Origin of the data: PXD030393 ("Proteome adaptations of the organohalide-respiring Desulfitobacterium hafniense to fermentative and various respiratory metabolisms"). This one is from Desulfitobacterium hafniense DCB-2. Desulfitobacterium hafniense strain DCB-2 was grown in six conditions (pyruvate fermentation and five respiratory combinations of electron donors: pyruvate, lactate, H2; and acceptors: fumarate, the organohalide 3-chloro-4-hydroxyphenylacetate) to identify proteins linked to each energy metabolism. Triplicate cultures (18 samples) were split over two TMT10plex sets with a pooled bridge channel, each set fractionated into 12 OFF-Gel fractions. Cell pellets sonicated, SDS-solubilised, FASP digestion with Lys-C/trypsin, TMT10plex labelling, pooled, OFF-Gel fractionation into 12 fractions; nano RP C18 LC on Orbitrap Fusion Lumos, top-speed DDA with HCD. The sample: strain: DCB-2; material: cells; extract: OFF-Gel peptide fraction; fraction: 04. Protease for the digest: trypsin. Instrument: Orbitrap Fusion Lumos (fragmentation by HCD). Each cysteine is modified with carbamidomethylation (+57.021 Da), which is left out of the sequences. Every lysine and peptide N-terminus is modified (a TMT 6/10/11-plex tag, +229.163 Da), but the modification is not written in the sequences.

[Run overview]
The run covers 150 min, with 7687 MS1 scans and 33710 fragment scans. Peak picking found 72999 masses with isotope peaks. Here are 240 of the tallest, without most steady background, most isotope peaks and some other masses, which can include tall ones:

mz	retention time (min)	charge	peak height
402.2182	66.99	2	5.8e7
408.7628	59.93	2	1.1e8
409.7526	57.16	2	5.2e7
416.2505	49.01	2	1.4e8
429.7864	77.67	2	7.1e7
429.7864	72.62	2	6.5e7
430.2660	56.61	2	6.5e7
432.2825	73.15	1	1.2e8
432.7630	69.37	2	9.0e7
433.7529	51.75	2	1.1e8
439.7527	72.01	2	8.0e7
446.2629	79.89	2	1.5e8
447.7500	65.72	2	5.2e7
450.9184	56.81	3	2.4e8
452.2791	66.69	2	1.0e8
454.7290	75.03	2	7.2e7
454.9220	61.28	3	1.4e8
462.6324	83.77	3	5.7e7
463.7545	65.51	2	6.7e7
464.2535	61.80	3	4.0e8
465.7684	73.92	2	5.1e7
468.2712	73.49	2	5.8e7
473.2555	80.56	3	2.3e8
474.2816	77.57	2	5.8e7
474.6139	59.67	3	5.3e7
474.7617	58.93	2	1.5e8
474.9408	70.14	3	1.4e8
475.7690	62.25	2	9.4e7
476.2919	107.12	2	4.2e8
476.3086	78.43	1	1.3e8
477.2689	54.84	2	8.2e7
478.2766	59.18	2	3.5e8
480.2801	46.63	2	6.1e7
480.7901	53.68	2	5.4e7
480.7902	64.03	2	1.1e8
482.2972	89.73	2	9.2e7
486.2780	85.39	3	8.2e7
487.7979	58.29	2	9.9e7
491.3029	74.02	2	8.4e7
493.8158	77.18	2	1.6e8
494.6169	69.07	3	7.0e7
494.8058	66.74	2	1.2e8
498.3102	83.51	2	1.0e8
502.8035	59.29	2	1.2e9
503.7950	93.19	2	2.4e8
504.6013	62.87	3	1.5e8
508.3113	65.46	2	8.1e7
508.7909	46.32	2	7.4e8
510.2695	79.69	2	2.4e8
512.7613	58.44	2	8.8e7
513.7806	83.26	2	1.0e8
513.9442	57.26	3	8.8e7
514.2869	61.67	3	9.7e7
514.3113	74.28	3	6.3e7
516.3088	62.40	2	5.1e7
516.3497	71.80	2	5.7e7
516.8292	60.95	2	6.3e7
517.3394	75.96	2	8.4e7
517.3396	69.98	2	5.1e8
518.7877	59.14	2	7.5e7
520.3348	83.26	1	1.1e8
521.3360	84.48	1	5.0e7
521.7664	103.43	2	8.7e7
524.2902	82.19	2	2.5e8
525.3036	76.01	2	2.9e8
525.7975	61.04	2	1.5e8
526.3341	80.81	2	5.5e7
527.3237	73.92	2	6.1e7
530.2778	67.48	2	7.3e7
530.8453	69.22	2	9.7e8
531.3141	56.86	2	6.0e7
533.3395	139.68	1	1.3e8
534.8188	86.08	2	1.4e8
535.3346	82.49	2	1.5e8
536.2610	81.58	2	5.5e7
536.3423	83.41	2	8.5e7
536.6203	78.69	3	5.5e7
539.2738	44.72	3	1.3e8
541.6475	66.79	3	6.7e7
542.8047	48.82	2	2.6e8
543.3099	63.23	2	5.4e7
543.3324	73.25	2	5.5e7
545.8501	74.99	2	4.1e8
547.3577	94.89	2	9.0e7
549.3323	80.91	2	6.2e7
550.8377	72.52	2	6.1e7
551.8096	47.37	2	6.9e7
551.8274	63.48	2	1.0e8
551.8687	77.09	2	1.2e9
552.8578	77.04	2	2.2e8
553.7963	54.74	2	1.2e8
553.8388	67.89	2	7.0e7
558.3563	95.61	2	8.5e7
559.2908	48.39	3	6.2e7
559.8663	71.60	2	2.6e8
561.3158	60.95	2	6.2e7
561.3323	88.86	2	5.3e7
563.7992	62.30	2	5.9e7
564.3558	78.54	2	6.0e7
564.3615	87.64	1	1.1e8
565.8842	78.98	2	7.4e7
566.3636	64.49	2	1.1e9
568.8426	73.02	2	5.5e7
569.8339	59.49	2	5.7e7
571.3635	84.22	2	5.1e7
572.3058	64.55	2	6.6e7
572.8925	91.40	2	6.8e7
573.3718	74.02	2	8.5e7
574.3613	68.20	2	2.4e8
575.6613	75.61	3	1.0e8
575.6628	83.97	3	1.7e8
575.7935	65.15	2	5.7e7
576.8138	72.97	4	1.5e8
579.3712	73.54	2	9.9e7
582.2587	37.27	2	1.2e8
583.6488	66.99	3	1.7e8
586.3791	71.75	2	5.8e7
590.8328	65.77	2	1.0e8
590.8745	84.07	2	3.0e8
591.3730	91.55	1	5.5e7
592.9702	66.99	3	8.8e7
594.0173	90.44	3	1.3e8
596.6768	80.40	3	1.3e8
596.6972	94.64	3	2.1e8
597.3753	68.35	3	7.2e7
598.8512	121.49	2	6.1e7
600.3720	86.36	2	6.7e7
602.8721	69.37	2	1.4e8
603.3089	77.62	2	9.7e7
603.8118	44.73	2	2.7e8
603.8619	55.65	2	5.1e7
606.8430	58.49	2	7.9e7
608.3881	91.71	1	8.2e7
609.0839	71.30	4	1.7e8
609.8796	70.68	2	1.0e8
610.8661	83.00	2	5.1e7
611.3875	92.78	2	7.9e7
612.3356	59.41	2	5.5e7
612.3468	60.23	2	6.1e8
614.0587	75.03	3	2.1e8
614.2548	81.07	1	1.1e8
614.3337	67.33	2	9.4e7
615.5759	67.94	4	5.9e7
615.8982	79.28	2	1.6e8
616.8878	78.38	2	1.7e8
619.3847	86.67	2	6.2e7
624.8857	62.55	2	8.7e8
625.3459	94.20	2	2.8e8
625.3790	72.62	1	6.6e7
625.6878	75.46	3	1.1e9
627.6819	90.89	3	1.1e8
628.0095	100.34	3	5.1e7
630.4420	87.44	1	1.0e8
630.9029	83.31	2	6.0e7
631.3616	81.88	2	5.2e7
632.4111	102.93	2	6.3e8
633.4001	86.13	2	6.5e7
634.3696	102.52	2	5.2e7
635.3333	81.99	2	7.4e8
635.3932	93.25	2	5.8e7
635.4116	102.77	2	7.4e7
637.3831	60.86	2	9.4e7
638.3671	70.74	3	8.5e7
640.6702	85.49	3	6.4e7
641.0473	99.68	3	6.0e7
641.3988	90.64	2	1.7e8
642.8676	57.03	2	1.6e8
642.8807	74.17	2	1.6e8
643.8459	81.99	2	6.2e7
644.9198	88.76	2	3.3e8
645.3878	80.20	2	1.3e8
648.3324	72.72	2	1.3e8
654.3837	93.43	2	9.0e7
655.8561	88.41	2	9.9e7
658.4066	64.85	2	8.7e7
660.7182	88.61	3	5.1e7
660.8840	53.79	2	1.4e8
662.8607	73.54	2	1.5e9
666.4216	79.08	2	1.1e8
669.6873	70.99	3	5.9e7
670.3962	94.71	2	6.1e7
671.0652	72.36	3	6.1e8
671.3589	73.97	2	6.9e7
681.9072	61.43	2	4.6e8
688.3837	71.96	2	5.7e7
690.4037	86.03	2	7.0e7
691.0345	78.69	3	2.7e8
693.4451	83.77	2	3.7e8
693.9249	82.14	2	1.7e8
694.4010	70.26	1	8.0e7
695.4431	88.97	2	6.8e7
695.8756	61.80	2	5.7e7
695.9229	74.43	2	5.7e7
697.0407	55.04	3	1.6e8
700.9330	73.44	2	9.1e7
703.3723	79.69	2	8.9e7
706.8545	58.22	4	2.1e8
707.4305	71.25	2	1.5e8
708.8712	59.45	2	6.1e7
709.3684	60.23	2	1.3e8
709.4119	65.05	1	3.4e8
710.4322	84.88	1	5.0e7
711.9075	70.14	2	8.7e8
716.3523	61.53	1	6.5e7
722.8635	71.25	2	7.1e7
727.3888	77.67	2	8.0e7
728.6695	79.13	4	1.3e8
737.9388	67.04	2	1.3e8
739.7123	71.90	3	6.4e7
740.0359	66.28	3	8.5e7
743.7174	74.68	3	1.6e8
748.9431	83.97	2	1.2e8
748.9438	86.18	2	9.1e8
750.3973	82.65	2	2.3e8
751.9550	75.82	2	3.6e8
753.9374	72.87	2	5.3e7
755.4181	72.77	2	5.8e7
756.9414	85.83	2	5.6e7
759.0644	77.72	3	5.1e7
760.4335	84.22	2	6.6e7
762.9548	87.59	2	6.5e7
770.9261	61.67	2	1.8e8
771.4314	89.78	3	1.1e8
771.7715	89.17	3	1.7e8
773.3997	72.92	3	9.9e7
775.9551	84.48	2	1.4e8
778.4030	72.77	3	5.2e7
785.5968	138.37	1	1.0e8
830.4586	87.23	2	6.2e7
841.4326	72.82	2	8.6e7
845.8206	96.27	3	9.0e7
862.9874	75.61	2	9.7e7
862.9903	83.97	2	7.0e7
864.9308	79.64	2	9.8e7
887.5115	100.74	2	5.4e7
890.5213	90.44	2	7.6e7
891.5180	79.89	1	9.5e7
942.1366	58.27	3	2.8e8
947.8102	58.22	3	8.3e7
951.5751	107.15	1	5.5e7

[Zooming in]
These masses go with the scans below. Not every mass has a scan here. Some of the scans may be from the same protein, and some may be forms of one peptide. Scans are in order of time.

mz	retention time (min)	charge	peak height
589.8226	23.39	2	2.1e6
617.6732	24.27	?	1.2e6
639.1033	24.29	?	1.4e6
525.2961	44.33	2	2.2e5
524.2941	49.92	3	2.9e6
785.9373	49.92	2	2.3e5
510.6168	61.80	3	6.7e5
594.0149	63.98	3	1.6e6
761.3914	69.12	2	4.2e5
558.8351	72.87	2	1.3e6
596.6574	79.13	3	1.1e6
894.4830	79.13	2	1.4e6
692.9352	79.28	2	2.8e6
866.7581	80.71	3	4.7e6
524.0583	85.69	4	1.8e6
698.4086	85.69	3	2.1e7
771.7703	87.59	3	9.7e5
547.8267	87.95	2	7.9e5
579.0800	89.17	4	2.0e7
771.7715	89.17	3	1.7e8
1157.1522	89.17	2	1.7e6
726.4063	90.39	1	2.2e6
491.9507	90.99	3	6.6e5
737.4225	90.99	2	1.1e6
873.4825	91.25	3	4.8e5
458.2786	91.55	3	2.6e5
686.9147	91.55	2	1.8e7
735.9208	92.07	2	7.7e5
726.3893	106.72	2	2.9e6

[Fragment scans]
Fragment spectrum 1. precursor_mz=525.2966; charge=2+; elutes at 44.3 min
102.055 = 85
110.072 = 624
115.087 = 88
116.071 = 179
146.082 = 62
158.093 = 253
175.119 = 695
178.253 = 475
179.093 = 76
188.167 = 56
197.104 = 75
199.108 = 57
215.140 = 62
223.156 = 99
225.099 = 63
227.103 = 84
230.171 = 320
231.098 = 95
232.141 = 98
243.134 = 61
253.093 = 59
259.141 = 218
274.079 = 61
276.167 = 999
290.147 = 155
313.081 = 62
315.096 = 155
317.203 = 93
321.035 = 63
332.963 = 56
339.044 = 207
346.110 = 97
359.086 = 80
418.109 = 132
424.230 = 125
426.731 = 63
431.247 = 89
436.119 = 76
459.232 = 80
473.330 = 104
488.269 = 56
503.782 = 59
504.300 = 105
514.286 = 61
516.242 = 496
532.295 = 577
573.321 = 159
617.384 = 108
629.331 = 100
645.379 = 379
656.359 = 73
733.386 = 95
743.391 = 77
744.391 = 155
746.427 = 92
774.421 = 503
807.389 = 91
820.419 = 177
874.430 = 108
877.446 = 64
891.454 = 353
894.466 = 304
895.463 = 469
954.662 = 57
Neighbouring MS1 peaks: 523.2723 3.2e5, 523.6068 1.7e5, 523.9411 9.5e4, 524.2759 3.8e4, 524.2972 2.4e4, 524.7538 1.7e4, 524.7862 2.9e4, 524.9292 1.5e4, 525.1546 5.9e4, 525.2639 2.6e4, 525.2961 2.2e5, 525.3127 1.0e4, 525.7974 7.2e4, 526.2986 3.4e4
Identified fragments: immonium E 102.06 | y1-NH3+ 158.09 | y1+ 175.12 | cleaved tag 230.17 | y2-NH3+ 259.14 | y2+ 276.17 | b1+ 317.20 | b3+ 431.25 | a4+ 504.30 | b4-H2O+ 514.29 | b4+ 532.30 | a5+ 617.38 | b5+ 645.38 | y7+ 733.39 | a6+ 746.43 | b6+ 774.42
Assignment: SGGTIETR
Reliability: firm
From: Glucose-6-phosphate isomerase (pgi, B8G1G1)
Likely interfering peptide: SQAGM(+15.99)SHIPEDR (3+), giving y2+ 290.15 | y4+ 516.24 | b4+ 573.32 | y5+ 629.33 | b6+ 807.39

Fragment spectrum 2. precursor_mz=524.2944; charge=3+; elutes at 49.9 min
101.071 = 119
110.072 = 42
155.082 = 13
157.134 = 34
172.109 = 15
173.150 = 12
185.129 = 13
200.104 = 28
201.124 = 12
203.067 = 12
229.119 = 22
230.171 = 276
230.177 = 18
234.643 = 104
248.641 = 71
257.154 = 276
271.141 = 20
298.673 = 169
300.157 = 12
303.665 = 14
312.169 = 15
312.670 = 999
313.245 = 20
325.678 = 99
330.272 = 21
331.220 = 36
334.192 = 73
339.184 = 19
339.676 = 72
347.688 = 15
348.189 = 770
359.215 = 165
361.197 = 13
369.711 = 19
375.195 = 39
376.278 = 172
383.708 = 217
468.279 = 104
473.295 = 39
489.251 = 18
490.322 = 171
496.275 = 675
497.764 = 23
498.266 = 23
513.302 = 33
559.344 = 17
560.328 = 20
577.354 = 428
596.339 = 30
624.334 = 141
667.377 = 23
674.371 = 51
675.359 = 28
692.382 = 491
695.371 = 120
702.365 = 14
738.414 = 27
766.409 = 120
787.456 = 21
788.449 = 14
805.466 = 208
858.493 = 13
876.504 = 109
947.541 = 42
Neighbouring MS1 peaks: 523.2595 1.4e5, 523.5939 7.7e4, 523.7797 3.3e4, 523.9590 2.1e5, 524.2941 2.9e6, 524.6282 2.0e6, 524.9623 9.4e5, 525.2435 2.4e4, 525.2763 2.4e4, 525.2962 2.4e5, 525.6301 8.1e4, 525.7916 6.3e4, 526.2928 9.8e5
Identified fragments: immonium Q 101.07 | immonium H 110.07 | int. AL-CO 157.13 | int. QA-CO 172.11 | int. AL 185.13 | int. QA 200.10 | int. LD-CO 201.12 | int. DS 203.07 | int. LD 229.12 | cleaved tag 230.17 | b2++ 248.64 | int. QAA 271.14 | int. ALD 300.16 | b3-H2O++ 303.67 | b3++ 312.67 | a1+ 331.22 | b4-H2O++ 339.18 | b4-NH3++ 339.68 | b4++ 348.19 | b1+ 359.22 | b5-NH3++ 375.20 | y1+ 376.28 | b5++ 383.71 | a2+ 468.28 | y2-NH3+ 473.30 | b7-NH3++ 489.25 | y2+ 490.32 | b2+ 496.28 | b7++ 497.76 | b7++ isotope 498.27 | y3-H2O+ 559.34 | y3-NH3+ 560.33 | y3+ 577.35 | a3+ 596.34 | b3+ 624.33 | a4+ 667.38 | y4-H2O+ 674.37 | y4-NH3+ 675.36 | y4+ 692.38 | b4+ 695.37 | a5+ 738.41 | b5+ 766.41 | y5-H2O+ 787.46 | y5+ 805.47 | y6-H2O+ 858.49 | y6+ 876.50 | y7+ 947.54
Assignment: EHQAALDSNK
Reliability: firm
From: Peptidase M23 (Dhaf_4740, B8FYY3)

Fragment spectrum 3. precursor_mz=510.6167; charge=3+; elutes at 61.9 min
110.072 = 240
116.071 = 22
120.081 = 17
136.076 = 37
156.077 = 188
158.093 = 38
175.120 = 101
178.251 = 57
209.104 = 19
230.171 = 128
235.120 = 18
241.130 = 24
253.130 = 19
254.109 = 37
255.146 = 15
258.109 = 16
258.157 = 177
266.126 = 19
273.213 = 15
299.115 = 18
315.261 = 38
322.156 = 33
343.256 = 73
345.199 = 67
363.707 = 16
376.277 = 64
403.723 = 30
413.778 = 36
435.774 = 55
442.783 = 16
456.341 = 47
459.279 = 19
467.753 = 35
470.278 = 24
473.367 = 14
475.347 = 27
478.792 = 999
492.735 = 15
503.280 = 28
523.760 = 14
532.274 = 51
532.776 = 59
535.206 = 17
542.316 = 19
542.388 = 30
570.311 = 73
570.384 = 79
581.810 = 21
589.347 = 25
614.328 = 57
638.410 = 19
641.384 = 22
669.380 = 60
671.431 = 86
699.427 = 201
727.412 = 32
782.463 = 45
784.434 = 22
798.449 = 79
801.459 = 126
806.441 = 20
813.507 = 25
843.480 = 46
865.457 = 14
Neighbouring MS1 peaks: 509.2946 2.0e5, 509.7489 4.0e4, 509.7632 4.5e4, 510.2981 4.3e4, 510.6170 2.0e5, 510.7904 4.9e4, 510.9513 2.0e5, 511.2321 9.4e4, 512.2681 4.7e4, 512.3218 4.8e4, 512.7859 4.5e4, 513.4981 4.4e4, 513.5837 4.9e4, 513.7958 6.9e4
Identified fragments: immonium H 110.07 | y1+ 156.08 | cleaved tag 230.17 | y2+ 255.15 | b1+ 345.20 | b5++ 403.72 | b6++ 467.75 | b7-NH3++ 523.76 | b7++ 532.27 | b7++ isotope 532.78 | a3+ 542.32 | b3+ 570.31 | b8++ 581.81 | a4+ 641.38 | b4+ 669.38 | b5+ 806.44
Assignment: DPQVHQEVLVH
Reliability: firm
From: Hemolysin A (Dhaf_3487, B8FQ44)

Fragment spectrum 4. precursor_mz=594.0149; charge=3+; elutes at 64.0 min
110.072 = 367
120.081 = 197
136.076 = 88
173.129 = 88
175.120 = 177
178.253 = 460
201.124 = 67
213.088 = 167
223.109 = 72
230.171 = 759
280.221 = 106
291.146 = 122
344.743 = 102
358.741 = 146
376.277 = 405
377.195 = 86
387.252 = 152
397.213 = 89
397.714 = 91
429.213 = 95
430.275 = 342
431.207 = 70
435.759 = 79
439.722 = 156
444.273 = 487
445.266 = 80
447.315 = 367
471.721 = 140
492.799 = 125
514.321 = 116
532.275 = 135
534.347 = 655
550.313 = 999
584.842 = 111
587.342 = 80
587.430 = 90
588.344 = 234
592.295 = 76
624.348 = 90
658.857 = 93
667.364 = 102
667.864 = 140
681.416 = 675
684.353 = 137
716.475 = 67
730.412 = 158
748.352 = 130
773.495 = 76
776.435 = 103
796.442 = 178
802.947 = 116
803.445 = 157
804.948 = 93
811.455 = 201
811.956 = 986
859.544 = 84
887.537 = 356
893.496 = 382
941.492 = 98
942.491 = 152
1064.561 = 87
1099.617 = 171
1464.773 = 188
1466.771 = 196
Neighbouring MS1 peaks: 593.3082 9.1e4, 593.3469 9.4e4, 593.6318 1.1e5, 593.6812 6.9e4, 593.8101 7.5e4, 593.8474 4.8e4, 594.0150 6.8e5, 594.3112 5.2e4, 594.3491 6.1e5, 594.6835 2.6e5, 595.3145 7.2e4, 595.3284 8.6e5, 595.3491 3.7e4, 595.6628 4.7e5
Identified fragments: immonium F 120.08 | int. PD 213.09 | cleaved tag 230.17 | b2++ 358.74 | y1+ 376.28 | b3++ 387.25 | b4-NH3++ 435.76 | b4++ 444.27 | y2+ 447.32 | b5++ 492.80 | y3+ 534.35 | b6++ 550.31 | b1+ 587.43 | precursor-NH3+++ 588.34 | b8-NH3++ 658.86 | b8++ 667.36 | b8++ isotope 667.86 | y4+ 681.42 | b2+ 716.48 | b3+ 773.50 | y5+ 796.44 | a4+ 859.54 | b4+ 887.54 | y6+ 893.50 | y8+ 1064.56 | b6+ 1099.62
Assignment: KEGNPDFSAK
Reliability: firm
From: Iron-sulfur cluster carrier protein (Dhaf_1985, B8FRB0)

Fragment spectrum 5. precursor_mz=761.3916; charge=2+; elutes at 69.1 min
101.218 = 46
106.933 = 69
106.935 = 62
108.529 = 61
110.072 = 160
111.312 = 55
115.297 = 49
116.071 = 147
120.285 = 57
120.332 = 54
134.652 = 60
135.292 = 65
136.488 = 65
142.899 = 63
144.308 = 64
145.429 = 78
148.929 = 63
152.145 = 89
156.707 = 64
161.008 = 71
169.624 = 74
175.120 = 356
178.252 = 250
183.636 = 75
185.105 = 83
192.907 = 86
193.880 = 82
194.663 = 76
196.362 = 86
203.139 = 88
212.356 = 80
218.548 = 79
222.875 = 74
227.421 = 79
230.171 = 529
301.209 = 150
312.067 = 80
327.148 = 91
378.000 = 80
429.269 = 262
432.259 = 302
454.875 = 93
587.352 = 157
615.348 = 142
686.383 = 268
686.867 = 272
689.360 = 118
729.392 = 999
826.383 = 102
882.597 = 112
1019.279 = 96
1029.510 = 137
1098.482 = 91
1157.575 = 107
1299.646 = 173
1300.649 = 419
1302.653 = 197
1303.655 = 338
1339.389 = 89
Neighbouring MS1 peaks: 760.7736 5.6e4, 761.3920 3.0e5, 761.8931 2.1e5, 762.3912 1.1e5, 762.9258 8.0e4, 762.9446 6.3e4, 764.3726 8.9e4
Identified fragments: y1+ 175.12 | cleaved tag 230.17 | b1+ 301.21 | b2+ 429.27 | y4+ 432.26 | a3+ 587.35 | b3+ 615.35 | b4+ 686.38 | y6+ 689.36 | precursor-CH4SO++ 729.39 | y9-CH4SO+ 1029.51 | y10-CH4SO+ 1157.58
Assignment: AQWAM(+15.99)QEGSLR
Reliability: firm
From: MazG-like family (Dhaf_4933, B8G0J1)

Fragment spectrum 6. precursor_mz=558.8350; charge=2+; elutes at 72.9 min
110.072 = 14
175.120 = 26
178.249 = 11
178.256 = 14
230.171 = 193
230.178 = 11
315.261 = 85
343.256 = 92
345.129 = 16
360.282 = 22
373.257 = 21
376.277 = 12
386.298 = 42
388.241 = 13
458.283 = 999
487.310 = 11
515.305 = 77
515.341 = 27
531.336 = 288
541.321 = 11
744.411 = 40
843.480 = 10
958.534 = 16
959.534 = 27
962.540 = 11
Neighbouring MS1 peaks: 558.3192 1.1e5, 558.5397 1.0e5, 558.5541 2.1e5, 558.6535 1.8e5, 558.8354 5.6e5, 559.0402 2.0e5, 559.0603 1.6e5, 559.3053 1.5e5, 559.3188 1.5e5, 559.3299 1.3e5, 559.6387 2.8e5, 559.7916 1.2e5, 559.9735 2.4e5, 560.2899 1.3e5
Identified fragments: y1+ 175.12 | cleaved tag 230.17 | y3+ 373.26 | b2+ 388.24 | b5+ 744.41 | b6+ 843.48
Assignment: ASLQDVVR
Reliability: good
From: Membrane dipeptidase (Dhaf_3100, B8G062)

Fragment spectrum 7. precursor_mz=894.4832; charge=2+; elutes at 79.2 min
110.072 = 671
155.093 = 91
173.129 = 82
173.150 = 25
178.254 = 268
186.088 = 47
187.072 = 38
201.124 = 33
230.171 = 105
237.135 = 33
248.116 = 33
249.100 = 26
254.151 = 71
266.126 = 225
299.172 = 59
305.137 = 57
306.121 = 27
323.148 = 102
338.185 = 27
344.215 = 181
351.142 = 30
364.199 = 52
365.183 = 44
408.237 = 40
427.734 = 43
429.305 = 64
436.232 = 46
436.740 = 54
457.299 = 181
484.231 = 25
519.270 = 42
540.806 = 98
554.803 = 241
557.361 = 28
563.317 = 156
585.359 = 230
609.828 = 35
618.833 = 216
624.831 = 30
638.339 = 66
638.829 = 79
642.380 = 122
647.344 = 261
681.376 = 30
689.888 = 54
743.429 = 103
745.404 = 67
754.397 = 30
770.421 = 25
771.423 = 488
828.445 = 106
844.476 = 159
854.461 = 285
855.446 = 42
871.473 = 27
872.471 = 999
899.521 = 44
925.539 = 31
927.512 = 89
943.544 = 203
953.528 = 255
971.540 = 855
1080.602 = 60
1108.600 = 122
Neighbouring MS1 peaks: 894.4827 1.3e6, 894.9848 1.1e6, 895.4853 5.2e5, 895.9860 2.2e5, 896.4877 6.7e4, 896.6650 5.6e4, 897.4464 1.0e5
Identified fragments: immonium H 110.07 | int. TV-CO 173.13 | int. QG 186.09 | int. GE 187.07 | int. TV 201.12 | cleaved tag 230.17 | int. VH 237.14 | int. HQ 266.13 | int. LQG 299.17 | int. HQG 323.15 | int. TVH 338.19 | b1+ 344.22 | a2+ 429.31 | int. HQGI 436.23 | b2+ 457.30 | b8++ 554.80 | a3+ 557.36 | b3+ 585.36 | b9-H2O++ 609.83 | b9++ 618.83 | b10-H2O++ 638.34 | b10-NH3++ 638.83 | b4+ 642.38 | b10++ 647.34 | a5+ 743.43 | b12-H2O++ 745.40 | b5+ 771.42 | a6+ 844.48 | b6-H2O+ 854.46 | b6-NH3+ 855.45 | b6+ 872.47 | a7+ 943.54 | b7-H2O+ 953.53 | b7+ 971.54 | a8+ 1080.60 | b8+ 1108.60
Assignment: NLQGETVHQGITVY
Reliability: firm
From: Glucose-6-phosphate isomerase (pgi, B8G1G1)

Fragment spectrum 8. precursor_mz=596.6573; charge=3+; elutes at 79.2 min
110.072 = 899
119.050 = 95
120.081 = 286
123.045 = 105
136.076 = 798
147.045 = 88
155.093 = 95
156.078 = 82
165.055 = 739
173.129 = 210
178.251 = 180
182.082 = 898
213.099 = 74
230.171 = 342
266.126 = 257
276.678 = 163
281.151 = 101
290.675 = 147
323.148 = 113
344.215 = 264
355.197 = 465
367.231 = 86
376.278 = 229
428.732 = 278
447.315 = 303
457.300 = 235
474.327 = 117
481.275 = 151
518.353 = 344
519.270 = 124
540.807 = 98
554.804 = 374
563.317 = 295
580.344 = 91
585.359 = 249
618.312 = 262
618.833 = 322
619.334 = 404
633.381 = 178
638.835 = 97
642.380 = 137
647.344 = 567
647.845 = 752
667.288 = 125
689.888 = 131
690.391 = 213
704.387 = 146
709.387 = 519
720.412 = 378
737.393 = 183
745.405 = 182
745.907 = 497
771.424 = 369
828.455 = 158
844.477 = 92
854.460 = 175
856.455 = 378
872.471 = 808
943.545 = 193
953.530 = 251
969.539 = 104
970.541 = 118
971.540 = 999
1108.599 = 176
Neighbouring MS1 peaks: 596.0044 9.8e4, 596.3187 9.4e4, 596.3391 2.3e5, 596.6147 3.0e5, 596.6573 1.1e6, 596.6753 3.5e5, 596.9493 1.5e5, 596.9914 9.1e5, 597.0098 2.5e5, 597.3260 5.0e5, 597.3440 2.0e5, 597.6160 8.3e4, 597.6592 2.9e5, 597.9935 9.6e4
The same neutral mass as scan 7, at another charge and at about the same time. Shared peaks include scan 7's b4+, b5+, b6+, b7+, b8+, b8++, b9++ and b10++.
Identified fragments: immonium H 110.07 | immonium Y 136.08 | y1+ 182.08 | cleaved tag 230.17 | int. HQ 266.13 | y2+ 281.15 | int. HQG 323.15 | b1+ 344.22 | b2+ 457.30 | b8++ 554.80 | b3+ 585.36 | b9++ 618.83 | b9++ isotope 619.33 | b10-NH3++ 638.84 | b4+ 642.38 | b10++ 647.34 | b10++ isotope 647.85 | b12-H2O++ 745.41 | b5+ 771.42 | a6+ 844.48 | b6-H2O+ 854.46 | b6+ 872.47 | a7+ 943.55 | b7-H2O+ 953.53 | b7+ 971.54 | b8+ 1108.60
Assignment: NLQGETVHQGITVY
Reliability: firm
From: Glucose-6-phosphate isomerase (pgi, B8G1G1)

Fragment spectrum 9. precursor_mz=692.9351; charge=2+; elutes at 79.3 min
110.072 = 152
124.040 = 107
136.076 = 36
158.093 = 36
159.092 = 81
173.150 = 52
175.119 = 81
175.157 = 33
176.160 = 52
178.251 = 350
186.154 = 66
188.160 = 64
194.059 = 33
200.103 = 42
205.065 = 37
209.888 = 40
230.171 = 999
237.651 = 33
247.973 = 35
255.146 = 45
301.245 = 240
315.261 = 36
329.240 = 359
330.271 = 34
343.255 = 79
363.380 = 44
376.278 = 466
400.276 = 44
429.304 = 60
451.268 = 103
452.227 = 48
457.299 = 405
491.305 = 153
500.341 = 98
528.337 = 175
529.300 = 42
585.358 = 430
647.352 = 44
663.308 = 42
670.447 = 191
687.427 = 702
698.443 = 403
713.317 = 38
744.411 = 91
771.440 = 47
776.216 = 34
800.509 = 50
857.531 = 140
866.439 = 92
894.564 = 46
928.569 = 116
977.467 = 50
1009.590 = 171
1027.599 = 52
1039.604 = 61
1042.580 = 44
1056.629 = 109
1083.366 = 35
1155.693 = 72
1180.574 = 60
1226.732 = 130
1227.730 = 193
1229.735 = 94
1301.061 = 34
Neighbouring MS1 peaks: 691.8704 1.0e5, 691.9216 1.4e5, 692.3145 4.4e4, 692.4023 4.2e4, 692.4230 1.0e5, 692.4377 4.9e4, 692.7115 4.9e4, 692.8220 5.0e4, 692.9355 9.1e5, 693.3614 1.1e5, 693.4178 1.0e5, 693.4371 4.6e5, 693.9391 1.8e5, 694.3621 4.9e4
Identified fragments: int. QA 200.10 | cleaved tag 230.17 | a1+ 301.25 | b1+ 329.24 | y1+ 376.28 | a2+ 429.30 | b2+ 457.30 | y2+ 491.31 | a3+ 500.34 | b3+ 528.34 | b4+ 585.36 | a5+ 670.45 | y4+ 687.43 | b5+ 698.44 | y5+ 800.51 | y6+ 857.53 | b7+ 894.56 | y7+ 928.57 | b8+ 1009.59 | y8-NH3+ 1039.60 | y8+ 1056.63
Assignment: VQAGLPVDK
Reliability: firm
From: non-specific serine/threonine protein kinase (Dhaf_3844, B8FS72)

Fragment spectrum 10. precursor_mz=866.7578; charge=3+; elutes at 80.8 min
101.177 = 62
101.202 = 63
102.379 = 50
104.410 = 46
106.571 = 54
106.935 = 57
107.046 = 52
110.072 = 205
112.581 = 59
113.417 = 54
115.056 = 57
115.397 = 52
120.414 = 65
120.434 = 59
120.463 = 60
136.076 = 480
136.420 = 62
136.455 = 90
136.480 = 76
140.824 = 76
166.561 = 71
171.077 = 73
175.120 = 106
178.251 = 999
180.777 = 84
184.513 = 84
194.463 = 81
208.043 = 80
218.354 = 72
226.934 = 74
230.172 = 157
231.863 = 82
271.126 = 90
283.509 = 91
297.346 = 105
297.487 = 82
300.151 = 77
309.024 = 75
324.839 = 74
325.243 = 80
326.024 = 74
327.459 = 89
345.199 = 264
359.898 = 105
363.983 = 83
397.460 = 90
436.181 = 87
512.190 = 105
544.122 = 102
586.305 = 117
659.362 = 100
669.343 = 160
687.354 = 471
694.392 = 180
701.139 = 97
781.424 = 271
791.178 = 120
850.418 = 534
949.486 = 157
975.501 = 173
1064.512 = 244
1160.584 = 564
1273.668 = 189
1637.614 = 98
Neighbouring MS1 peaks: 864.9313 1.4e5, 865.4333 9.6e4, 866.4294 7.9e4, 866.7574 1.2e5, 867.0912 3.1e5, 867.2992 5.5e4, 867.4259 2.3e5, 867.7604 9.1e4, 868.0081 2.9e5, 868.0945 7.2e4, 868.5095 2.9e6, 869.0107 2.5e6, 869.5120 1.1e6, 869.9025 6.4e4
Identified fragments: immonium H 110.07 | immonium Y 136.08 | y1+ 175.12 | cleaved tag 230.17 | b1+ 345.20 | b4+ 586.31 | a5+ 659.36 | b5-H2O+ 669.34 | b5+ 687.35 | y6+ 694.39 | y7+ 781.42 | b6+ 850.42 | b7+ 949.49 | y9+ 975.50 | b8+ 1064.51 | y12+ 1160.58 | y13+ 1273.67
Assignment: DPSGTYVDCTLGGAGHSGYVLSR
Reliability: firm
From: Ribosomal RNA small subunit methyltransferase H (rsmH, B8FT64)

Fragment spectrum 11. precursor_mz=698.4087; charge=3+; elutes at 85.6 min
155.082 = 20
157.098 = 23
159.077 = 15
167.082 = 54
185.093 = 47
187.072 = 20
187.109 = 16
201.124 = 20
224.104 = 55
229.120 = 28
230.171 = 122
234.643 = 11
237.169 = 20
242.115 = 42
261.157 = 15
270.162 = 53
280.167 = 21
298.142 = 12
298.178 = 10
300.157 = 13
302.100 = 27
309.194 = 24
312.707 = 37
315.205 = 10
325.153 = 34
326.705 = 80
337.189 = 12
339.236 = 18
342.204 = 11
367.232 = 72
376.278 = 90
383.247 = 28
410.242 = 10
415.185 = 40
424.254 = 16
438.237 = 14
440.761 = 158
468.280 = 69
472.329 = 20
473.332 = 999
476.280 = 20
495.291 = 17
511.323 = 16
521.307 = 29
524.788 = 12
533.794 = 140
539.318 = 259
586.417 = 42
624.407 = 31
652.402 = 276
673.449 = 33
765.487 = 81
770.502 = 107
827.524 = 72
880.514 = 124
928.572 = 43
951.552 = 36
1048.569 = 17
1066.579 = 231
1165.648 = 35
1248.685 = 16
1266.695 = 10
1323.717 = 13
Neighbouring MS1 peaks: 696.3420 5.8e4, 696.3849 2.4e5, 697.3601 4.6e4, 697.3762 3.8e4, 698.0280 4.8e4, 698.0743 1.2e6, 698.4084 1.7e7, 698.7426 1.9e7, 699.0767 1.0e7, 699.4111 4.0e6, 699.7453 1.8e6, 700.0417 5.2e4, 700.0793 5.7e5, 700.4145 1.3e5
Identified fragments: int. GP 155.08 | int. PS-CO 157.10 | int. TG 159.08 | int. PS-H2O 167.08 | int. PS 185.09 | int. DA 187.07 | int. VT 201.12 | int. GPS-H2O 224.10 | int. LD 229.12 | cleaved tag 230.17 | b2++ 234.64 | y2++ 237.17 | int. GPS 242.12 | b3-H2O++ 261.16 | b3++ 270.16 | int. PSI-H2O 280.17 | int. PSI 298.18 | int. LDA 300.16 | int. DAD 302.10 | b4++ 326.71 | a1+ 339.24 | int. ILD 342.20 | b1+ 367.23 | y1+ 376.28 | b5++ 383.25 | int. LDAD 415.19 | b6++ 440.76 | b2+ 468.28 | y2+ 473.33 | b7++ 476.28 | a3+ 511.32 | b3-H2O+ 521.31 | b8-H2O++ 524.79 | b8++ 533.79 | b3+ 539.32 | y3+ 586.42 | a4+ 624.41 | b4+ 652.40 | y4+ 673.45 | b5+ 765.49 | y5+ 770.50 | y6+ 827.52 | b6+ 880.51 | y7+ 928.57 | b7+ 951.55 | b8-H2O+ 1048.57 | b8+ 1066.58 | b9+ 1165.65 | b10-H2O+ 1248.69 | b10+ 1266.70 | b11+ 1323.72
Assignment: HTAILDADVTGPSIPK
Reliability: firm
From: Iron-sulfur cluster carrier protein (Dhaf_1985, B8FRB0)

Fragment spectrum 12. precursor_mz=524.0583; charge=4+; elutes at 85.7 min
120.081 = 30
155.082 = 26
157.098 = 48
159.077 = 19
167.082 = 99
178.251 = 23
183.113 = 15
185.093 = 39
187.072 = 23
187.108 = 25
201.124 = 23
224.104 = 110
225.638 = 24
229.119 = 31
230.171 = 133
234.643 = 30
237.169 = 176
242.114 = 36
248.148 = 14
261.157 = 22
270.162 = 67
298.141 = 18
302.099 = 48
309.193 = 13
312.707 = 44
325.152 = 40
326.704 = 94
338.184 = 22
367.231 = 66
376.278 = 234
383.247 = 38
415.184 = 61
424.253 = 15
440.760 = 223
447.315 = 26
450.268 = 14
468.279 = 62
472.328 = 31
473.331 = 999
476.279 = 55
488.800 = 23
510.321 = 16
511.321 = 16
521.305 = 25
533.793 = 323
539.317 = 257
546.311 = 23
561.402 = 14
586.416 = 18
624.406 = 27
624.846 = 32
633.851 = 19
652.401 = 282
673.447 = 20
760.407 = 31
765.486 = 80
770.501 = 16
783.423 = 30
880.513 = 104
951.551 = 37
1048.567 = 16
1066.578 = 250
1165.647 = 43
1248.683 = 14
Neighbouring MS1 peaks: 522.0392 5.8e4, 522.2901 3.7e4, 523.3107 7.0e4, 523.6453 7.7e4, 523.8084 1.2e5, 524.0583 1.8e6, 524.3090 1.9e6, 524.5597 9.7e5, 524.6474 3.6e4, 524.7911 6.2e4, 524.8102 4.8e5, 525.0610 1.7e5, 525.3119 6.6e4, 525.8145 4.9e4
The same neutral mass as scan 11, at another charge and at about the same time. Shared peaks include scan 11's b8++, b9+, y1+, y2+, y2++, y3+, y4+ and y5+.
Identified fragments: int. GP 155.08 | int. PS-CO 157.10 | int. TG 159.08 | int. PS-H2O 167.08 | int. VT-H2O 183.11 | int. PS 185.09 | int. DA 187.07 | int. VT 201.12 | int. GPS-H2O 224.10 | b2-H2O++ 225.64 | int. LD 229.12 | cleaved tag 230.17 | b2++ 234.64 | y2++ 237.17 | int. GPS 242.11 | b3-H2O++ 261.16 | b3++ 270.16 | int. DAD 302.10 | b4++ 326.70 | b1+ 367.23 | y1+ 376.28 | b5++ 383.25 | int. LDAD 415.18 | b6++ 440.76 | b2-H2O+ 450.27 | b2+ 468.28 | y2+ 473.33 | b7++ 476.28 | a3+ 511.32 | b3-H2O+ 521.31 | b8++ 533.79 | b3+ 539.32 | y3+ 586.42 | a4+ 624.41 | b10-H2O++ 624.85 | b10++ 633.85 | b4+ 652.40 | y4+ 673.45 | b5+ 765.49 | y5+ 770.50 | b6+ 880.51 | b7+ 951.55 | b8-H2O+ 1048.57 | b8+ 1066.58 | b9+ 1165.65 | b10-H2O+ 1248.68
Assignment: HTAILDADVTGPSIPK
Reliability: firm
From: Iron-sulfur cluster carrier protein (Dhaf_1985, B8FRB0)

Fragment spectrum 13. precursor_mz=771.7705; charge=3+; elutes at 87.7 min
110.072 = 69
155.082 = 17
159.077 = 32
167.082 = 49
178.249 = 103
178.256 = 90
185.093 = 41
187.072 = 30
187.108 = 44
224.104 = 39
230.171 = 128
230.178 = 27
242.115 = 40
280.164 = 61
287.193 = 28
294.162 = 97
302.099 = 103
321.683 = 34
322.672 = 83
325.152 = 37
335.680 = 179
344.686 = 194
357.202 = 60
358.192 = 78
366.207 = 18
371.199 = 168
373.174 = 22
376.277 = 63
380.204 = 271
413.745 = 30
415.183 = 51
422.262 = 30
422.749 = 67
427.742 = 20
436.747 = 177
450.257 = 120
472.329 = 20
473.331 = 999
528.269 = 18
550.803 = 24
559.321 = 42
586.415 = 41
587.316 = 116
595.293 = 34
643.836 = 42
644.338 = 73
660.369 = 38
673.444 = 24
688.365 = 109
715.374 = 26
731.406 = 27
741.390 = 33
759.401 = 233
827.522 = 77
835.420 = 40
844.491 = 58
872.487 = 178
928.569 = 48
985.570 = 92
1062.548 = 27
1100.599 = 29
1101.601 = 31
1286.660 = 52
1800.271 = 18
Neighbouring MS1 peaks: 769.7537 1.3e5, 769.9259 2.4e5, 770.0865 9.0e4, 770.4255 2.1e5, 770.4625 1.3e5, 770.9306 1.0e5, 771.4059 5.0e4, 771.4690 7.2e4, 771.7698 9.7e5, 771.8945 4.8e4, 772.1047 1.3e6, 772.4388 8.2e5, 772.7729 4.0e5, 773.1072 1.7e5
Compared with scan 11, this peptide measures about 220.09 Da heavier. Recurring here: that scan's y1+, y2+, y3+, y4+, y6+ and y7+. Moved by the same mass, divided by the ion's charge: that scan's b1+ to 587.32 (b3+ here), b2+ to 688.37 (b4+ here), b2++ to 344.69 (b4++ here), b3+ to 759.40 (b5+ here), b3++ to 380.20 (b5++ here).
Identified fragments: immonium H 110.07 | int. GP 155.08 | int. TG 159.08 | int. PS-H2O 167.08 | int. PS 185.09 | int. DA 187.07 | int. GPS-H2O 224.10 | cleaved tag 230.17 | int. GPS 242.12 | b1+ 287.19 | b3++ 294.16 | int. DAD 302.10 | b4-H2O++ 335.68 | b4++ 344.69 | b5-H2O++ 371.20 | int. DVTG 373.17 | y1+ 376.28 | b5++ 380.20 | int. LDAD 415.18 | a2+ 422.26 | b6-H2O++ 427.74 | b6++ 436.75 | b2+ 450.26 | y2+ 473.33 | b8++ 550.80 | a3+ 559.32 | y3+ 586.42 | b3+ 587.32 | b10++ 643.84 | a4+ 660.37 | y4+ 673.44 | b4+ 688.37 | a5+ 731.41 | b5-H2O+ 741.39 | b5+ 759.40 | y6+ 827.52 | a6+ 844.49 | b6+ 872.49 | y7+ 928.57 | b7+ 985.57 | b8+ 1100.60 | b8+ isotope 1101.60 | b10+ 1286.66
Assignment: GYHTAILDADVTGPSIPK
Reliability: firm
From: Iron-sulfur cluster carrier protein (Dhaf_1985, B8FRB0)

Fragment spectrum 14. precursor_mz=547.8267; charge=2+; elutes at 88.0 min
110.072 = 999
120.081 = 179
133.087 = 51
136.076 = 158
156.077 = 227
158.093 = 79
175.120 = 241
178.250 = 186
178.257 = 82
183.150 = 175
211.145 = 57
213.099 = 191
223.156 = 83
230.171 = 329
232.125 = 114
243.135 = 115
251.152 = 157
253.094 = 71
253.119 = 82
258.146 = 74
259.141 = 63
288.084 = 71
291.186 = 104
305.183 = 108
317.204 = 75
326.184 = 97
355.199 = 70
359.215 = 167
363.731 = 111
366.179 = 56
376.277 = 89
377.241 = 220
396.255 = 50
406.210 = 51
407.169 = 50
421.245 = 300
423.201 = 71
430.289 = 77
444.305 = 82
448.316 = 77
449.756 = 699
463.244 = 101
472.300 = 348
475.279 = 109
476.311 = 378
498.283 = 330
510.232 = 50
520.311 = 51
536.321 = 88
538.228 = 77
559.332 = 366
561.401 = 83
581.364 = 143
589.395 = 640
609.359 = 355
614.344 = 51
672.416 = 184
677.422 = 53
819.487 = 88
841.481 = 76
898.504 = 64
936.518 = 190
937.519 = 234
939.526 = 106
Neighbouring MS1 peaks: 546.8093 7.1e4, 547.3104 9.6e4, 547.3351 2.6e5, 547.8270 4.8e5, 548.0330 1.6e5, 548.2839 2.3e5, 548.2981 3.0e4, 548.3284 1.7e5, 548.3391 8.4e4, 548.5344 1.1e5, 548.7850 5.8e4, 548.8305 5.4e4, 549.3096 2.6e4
Identified fragments: immonium F 120.08 | y1-NH3+ 158.09 | y1+ 175.12 | cleaved tag 230.17 | y2-NH3+ 259.14 | b1+ 317.20 | y3-NH3+ 406.21 | b2+ 430.29 | y4+ 536.32 | b3+ 559.33 | b4+ 672.42 | b5+ 819.49
Assignment: SLEIFTR
Reliability: good
From: Pyridinium-3,5-bisthiocarboxylic acid mononucleotide nickel insertion protein (larC, B8G2K7)

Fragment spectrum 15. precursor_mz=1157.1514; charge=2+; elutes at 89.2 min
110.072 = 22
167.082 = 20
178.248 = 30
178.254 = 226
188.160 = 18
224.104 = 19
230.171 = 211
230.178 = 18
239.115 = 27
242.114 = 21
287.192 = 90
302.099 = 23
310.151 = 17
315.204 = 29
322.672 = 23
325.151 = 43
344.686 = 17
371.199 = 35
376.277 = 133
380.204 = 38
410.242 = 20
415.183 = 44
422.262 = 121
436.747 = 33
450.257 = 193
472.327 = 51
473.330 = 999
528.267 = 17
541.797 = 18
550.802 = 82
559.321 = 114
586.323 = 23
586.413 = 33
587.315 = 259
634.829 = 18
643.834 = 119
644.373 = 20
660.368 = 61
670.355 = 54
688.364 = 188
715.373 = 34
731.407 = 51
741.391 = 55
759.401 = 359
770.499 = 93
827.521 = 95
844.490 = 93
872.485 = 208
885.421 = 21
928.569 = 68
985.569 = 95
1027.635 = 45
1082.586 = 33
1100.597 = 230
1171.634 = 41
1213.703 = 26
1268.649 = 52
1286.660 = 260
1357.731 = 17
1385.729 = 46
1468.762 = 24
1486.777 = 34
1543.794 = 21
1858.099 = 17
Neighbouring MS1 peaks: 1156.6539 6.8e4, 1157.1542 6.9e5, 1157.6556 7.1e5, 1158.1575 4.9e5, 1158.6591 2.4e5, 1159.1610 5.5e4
The same neutral mass as scan 13, in a different charge state, but 2 min later. Recurring here: scan 13's b8+, b10+, b10++, y1+, y2+, y3+, y6+ and y7+.
Identified fragments: immonium H 110.07 | int. GPS-H2O 224.10 | cleaved tag 230.17 | int. HT 239.12 | int. GPS 242.11 | b1+ 287.19 | int. DAD 302.10 | int. HTA 310.15 | y1+ 376.28 | int. LDAD 415.18 | a2+ 422.26 | b2+ 450.26 | y2+ 473.33 | a3+ 559.32 | b9++ 586.32 | y3+ 586.41 | b3+ 587.32 | b10-H2O++ 634.83 | b10++ 643.83 | a4+ 660.37 | b4-H2O+ 670.36 | b4+ 688.36 | a5+ 731.41 | b5-H2O+ 741.39 | b5+ 759.40 | y5+ 770.50 | y6+ 827.52 | a6+ 844.49 | b6+ 872.49 | y7+ 928.57 | b7+ 985.57 | y8+ 1027.64 | b8-H2O+ 1082.59 | b8+ 1100.60 | b9+ 1171.63 | y10+ 1213.70 | b10-H2O+ 1268.65 | b10+ 1286.66 | a11+ 1357.73 | b11+ 1385.73 | b12-H2O+ 1468.76 | b12+ 1486.78 | b13+ 1543.79
Assignment: GYHTAILDADVTGPSIPK
Reliability: firm
From: Iron-sulfur cluster carrier protein (Dhaf_1985, B8FRB0)

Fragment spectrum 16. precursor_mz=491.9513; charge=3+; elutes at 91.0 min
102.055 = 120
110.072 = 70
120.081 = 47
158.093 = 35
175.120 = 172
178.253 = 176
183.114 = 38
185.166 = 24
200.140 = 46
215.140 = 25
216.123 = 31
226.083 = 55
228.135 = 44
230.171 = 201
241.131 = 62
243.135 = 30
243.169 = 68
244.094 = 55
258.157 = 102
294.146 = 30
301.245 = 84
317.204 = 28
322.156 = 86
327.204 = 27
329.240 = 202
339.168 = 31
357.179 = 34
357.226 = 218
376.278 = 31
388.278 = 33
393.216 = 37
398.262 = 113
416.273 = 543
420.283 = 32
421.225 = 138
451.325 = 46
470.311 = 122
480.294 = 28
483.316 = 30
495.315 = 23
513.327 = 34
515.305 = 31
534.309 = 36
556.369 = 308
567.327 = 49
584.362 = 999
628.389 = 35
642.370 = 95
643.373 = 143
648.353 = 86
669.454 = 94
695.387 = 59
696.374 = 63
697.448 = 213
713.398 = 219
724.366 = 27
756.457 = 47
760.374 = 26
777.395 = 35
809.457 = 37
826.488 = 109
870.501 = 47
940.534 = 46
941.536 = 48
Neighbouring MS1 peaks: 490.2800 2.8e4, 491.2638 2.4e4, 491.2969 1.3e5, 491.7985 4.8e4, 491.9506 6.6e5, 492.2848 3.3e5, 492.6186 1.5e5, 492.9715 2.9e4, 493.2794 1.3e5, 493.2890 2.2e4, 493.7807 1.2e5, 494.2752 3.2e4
Identified fragments: immonium E 102.06 | y1-NH3+ 158.09 | y1+ 175.12 | int. NL-CO 200.14 | int. LE-CO 215.14 | int. EN-H2O 226.08 | int. NL 228.14 | cleaved tag 230.17 | int. LE 243.14 | int. EN 244.09 | y2-CH4SO+ 258.16 | a1+ 301.25 | y2+ 322.16 | int. NLV 327.20 | b1+ 329.24 | int. LEN-H2O 339.17 | int. LEN 357.18 | y3-CH4SO+ 357.23 | a2+ 388.28 | b2-H2O+ 398.26 | b2+ 416.27 | y3+ 421.23 | y4-CH4SO+ 470.31 | b3-H2O+ 495.32 | b3+ 513.33 | y4+ 534.31 | a4+ 556.37 | b4+ 584.36 | y5+ 648.35 | a5+ 669.45 | b5+ 697.45 | y6-CH4SO+ 713.40 | y6-NH3+ 760.37 | y6+ 777.40 | b6+ 826.49 | b7+ 940.53 | b7+ isotope 941.54
Assignment: VSPALENLVM(+15.99)R
Reliability: firm
From: non-specific serine/threonine protein kinase (Dhaf_3844, B8FS72)

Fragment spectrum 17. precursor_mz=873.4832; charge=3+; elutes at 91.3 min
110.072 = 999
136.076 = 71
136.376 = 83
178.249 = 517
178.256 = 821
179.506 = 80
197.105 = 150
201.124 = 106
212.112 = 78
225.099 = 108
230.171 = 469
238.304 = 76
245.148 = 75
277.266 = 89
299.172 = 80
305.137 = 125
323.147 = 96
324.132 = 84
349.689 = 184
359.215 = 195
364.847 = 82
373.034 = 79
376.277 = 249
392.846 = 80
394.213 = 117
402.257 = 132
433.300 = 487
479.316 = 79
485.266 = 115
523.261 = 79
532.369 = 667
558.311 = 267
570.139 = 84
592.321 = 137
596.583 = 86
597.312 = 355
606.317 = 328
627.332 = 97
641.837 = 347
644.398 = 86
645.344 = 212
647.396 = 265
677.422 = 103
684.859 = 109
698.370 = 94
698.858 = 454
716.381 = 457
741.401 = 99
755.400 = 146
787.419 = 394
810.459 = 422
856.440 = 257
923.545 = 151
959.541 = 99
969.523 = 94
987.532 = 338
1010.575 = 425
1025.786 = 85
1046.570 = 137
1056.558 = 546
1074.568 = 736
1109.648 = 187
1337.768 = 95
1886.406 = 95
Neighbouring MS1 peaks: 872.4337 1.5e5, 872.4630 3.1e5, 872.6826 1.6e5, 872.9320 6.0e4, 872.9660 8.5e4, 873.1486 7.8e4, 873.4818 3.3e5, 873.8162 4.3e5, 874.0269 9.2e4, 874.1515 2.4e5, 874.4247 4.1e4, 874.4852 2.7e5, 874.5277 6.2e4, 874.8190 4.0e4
Identified fragments: immonium H 110.07 | immonium Y 136.08 | int. SH-CO 197.11 | int. SL 201.12 | int. SH 225.10 | cleaved tag 230.17 | int. ANI 299.17 | int. HAN 323.15 | b1+ 359.22 | y1+ 376.28 | a2+ 402.26 | y2+ 433.30 | y3+ 532.37 | b3+ 558.31 | b10-H2O++ 597.31 | b10++ 606.32 | b4-H2O+ 627.33 | b11++ 641.84 | b4+ 645.34 | y4+ 647.40 | b5-H2O+ 698.37 | b12++ 698.86 | b5+ 716.38 | b13++ 755.40 | b6+ 787.42 | y5+ 810.46 | b7-H2O+ 856.44 | y6+ 923.55 | a8+ 959.54 | b8-H2O+ 969.52 | b8+ 987.53 | y7+ 1010.58 | a9+ 1046.57 | b9-H2O+ 1056.56 | b9+ 1074.57 | y8+ 1109.65
Assignment: EAQSAASLSHANIVSIYDVGK
Reliability: firm
From: non-specific serine/threonine protein kinase (Dhaf_3844, B8FS72)

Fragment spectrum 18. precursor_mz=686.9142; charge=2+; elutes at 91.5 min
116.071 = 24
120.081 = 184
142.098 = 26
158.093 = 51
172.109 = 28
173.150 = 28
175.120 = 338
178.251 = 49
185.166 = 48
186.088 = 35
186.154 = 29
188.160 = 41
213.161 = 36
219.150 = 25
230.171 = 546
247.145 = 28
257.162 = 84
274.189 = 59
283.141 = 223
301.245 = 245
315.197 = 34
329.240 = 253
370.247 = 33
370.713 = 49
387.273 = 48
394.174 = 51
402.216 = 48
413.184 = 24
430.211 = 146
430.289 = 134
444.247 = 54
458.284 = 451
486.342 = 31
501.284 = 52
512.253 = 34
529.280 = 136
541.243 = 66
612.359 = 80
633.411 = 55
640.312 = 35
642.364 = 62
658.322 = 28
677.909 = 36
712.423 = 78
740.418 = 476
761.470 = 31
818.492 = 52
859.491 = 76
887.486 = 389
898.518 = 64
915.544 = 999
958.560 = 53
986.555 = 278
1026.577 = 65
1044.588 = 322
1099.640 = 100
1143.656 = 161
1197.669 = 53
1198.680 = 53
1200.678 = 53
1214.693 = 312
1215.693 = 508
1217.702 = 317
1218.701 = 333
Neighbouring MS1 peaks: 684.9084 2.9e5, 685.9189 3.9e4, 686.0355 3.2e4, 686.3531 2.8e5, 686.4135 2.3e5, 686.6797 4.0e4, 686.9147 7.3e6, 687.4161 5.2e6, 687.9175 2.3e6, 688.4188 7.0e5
Identified fragments: immonium F 120.08 | y1-NH3+ 158.09 | y1+ 175.12 | int. VI-CO 185.17 | int. GQ 186.09 | int. VI 213.16 | int. FV-CO 219.15 | cleaved tag 230.17 | int. FV 247.15 | y2-NH3+ 257.16 | y2+ 274.19 | int. PGQ 283.14 | a1+ 301.25 | b1+ 329.24 | y3-NH3+ 370.25 | y3+ 387.27 | int. PGQF 430.21 | a2+ 430.29 | b2+ 458.28 | y4+ 486.34 | int. PGQFV 529.28 | b4+ 612.36 | y5+ 633.41 | int. PGQFVI 642.36 | precursor-H2O++ 677.91 | a5+ 712.42 | b5+ 740.42 | y6+ 761.47 | y7+ 818.49 | a6+ 859.49 | b6+ 887.49 | y8-NH3+ 898.52 | y8+ 915.54 | a7+ 958.56 | b7+ 986.56 | y9-H2O+ 1026.58 | y9+ 1044.59 | b8+ 1099.64
Assignment: VEPGQFVIVR
Reliability: firm
From: Oxidoreductase FAD/NAD(P)-binding domain protein (Dhaf_3502, B8FQ59)

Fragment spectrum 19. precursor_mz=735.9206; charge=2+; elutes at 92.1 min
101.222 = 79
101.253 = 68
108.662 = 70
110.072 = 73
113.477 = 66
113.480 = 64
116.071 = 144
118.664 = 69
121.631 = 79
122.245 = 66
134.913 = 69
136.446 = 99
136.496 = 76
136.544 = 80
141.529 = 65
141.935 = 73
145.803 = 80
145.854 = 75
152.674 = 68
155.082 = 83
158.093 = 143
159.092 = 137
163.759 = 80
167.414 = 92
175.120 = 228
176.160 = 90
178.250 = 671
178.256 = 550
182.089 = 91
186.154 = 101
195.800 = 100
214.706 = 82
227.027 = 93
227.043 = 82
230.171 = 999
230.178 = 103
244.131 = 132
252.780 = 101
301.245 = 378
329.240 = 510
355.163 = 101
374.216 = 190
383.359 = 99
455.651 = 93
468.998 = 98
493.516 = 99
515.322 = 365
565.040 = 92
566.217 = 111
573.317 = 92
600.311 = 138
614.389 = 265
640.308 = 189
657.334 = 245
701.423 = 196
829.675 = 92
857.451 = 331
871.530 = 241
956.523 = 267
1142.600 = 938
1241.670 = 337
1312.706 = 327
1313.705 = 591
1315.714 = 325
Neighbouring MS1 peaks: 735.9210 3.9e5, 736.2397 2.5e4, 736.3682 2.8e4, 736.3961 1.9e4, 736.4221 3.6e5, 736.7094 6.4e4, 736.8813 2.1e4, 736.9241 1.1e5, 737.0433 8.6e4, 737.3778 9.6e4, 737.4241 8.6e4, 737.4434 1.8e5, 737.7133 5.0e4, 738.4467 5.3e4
Identified fragments: y1-NH3+ 158.09 | immonium W 159.09 | y1+ 175.12 | cleaved tag 230.17 | a1+ 301.25 | b1+ 329.24 | int. PEQ 355.16 | y3+ 374.22 | b2+ 515.32 | y5+ 600.31 | b3+ 614.39 | y6-NH3+ 640.31 | y6+ 657.33 | b4+ 701.42 | y8+ 857.45 | b6+ 871.53 | y9+ 956.52 | y10+ 1142.60
Assignment: VWVSLGPEQAR
Reliability: firm
From: non-specific serine/threonine protein kinase (Dhaf_3844, B8FS72)

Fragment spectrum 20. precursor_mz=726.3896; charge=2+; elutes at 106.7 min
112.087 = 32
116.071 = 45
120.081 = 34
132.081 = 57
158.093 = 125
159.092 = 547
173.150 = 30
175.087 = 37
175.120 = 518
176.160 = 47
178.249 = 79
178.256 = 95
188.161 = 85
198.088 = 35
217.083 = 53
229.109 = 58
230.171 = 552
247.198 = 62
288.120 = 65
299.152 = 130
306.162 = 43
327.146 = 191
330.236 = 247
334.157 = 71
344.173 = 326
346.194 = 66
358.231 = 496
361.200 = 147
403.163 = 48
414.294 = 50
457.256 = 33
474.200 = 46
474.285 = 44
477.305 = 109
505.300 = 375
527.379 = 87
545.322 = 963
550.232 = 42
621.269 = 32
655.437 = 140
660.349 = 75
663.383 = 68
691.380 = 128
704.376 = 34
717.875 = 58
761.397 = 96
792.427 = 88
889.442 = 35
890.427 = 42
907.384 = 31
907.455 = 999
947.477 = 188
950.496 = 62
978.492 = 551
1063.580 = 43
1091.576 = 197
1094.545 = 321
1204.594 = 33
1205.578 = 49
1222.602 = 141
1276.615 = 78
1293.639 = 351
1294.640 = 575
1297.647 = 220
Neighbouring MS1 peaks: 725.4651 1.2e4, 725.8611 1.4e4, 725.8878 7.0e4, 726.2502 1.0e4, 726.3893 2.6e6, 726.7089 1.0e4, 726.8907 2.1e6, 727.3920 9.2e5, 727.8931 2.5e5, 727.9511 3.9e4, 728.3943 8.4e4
Identified fragments: immonium R-NH3 112.09 | immonium F 120.08 | y1-NH3+ 158.09 | immonium W 159.09 | y1+ 175.12 | int. TD 217.08 | cleaved tag 230.17 | int. TDA 288.12 | int. FW-CO 306.16 | a1+ 330.24 | int. FW 334.16 | y2-NH3+ 344.17 | b1+ 358.23 | y2+ 361.20 | int. WTD 403.16 | y3-NH3+ 457.26 | int. WTDA 474.20 | y3+ 474.29 | a2+ 477.31 | b2+ 505.30 | y4+ 545.32 | int. FWTD 550.23 | y5+ 660.35 | a3+ 663.38 | b3+ 691.38 | precursor-NH3++ 717.88 | y6+ 761.40 | b4+ 792.43 | b5-H2O+ 889.44 | b5-NH3+ 890.43 | b5+ 907.46 | y7+ 947.48 | a6+ 950.50 | b6+ 978.49 | a7+ 1063.58 | b7+ 1091.58 | y8+ 1094.55
Assignment: QFWTDAIWR
Reliability: firm
From: Iron-sulfur cluster carrier protein (Dhaf_1985, B8FRB0)

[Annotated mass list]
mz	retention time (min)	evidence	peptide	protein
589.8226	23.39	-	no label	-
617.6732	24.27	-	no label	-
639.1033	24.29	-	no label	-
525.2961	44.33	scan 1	SGGTIETR	pgi
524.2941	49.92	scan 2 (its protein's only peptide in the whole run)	EHQAALDSNK	Peptidase M23 (B8FYY3) (rests on one peptide)
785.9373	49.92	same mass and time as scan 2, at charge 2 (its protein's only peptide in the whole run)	EHQAALDSNK	Peptidase M23 (B8FYY3) (rests on one peptide)
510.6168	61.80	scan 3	DPQVHQEVLVH	Hemolysin A (B8FQ44)
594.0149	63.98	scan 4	KEGNPDFSAK	Iron-sulfur cluster carrier protein (B8FRB0)
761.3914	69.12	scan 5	AQWAM(+15.99)QEGSLR	MazG-like family (B8G0J1)
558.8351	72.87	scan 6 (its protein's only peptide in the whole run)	ASLQDVVR	Membrane dipeptidase (B8G062) (rests on one peptide)
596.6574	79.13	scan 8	NLQGETVHQGITVY	pgi
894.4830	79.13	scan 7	NLQGETVHQGITVY	pgi
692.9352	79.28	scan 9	VQAGLPVDK	non-specific serine/threonine protein kinase (B8FS72)
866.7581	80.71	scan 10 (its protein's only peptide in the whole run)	DPSGTYVDCTLGGAGHSGYVLSR	rsmH (rests on one peptide)
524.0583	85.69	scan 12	HTAILDADVTGPSIPK	Iron-sulfur cluster carrier protein (B8FRB0)
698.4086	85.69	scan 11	HTAILDADVTGPSIPK	Iron-sulfur cluster carrier protein (B8FRB0)
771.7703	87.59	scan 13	GYHTAILDADVTGPSIPK	Iron-sulfur cluster carrier protein (B8FRB0)
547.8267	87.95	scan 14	SLEIFTR	larC
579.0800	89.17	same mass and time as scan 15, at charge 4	GYHTAILDADVTGPSIPK	Iron-sulfur cluster carrier protein (B8FRB0)
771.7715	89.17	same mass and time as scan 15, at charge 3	GYHTAILDADVTGPSIPK	Iron-sulfur cluster carrier protein (B8FRB0)
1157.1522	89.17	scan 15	GYHTAILDADVTGPSIPK	Iron-sulfur cluster carrier protein (B8FRB0)
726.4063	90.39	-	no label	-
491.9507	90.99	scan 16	VSPALENLVM(+15.99)R	non-specific serine/threonine protein kinase (B8FS72)
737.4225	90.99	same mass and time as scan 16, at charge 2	VSPALENLVM(+15.99)R	non-specific serine/threonine protein kinase (B8FS72)
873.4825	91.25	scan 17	EAQSAASLSHANIVSIYDVGK	non-specific serine/threonine protein kinase (B8FS72)
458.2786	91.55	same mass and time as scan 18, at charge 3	VEPGQFVIVR	Oxidoreductase FAD/NAD(P)-binding domain protein (B8FQ59)
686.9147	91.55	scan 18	VEPGQFVIVR	Oxidoreductase FAD/NAD(P)-binding domain protein (B8FQ59)
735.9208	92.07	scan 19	VWVSLGPEQAR	non-specific serine/threonine protein kinase (B8FS72)
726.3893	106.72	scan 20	QFWTDAIWR	Iron-sulfur cluster carrier protein (B8FRB0)

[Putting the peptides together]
- Scans 1, 7 and 8: 2 peptides of Glucose-6-phosphate isomerase (pgi, B8G1G1). These scans cover residues 178-185 and 329-342 of its 533 residues.
- Scans 4, 11, 12, 13, 15 and 20: 4 peptides of Iron-sulfur cluster carrier protein (Dhaf_1985, B8FRB0). These scans cover residues 20-29, 66-83 and 136-144 of its 282 residues.
- Scans 9, 16, 17 and 19: 4 peptides of non-specific serine/threonine protein kinase (Dhaf_3844, B8FS72). These scans cover residues 57-77, 235-245, 268-276 and 410-420 of its 579 residues.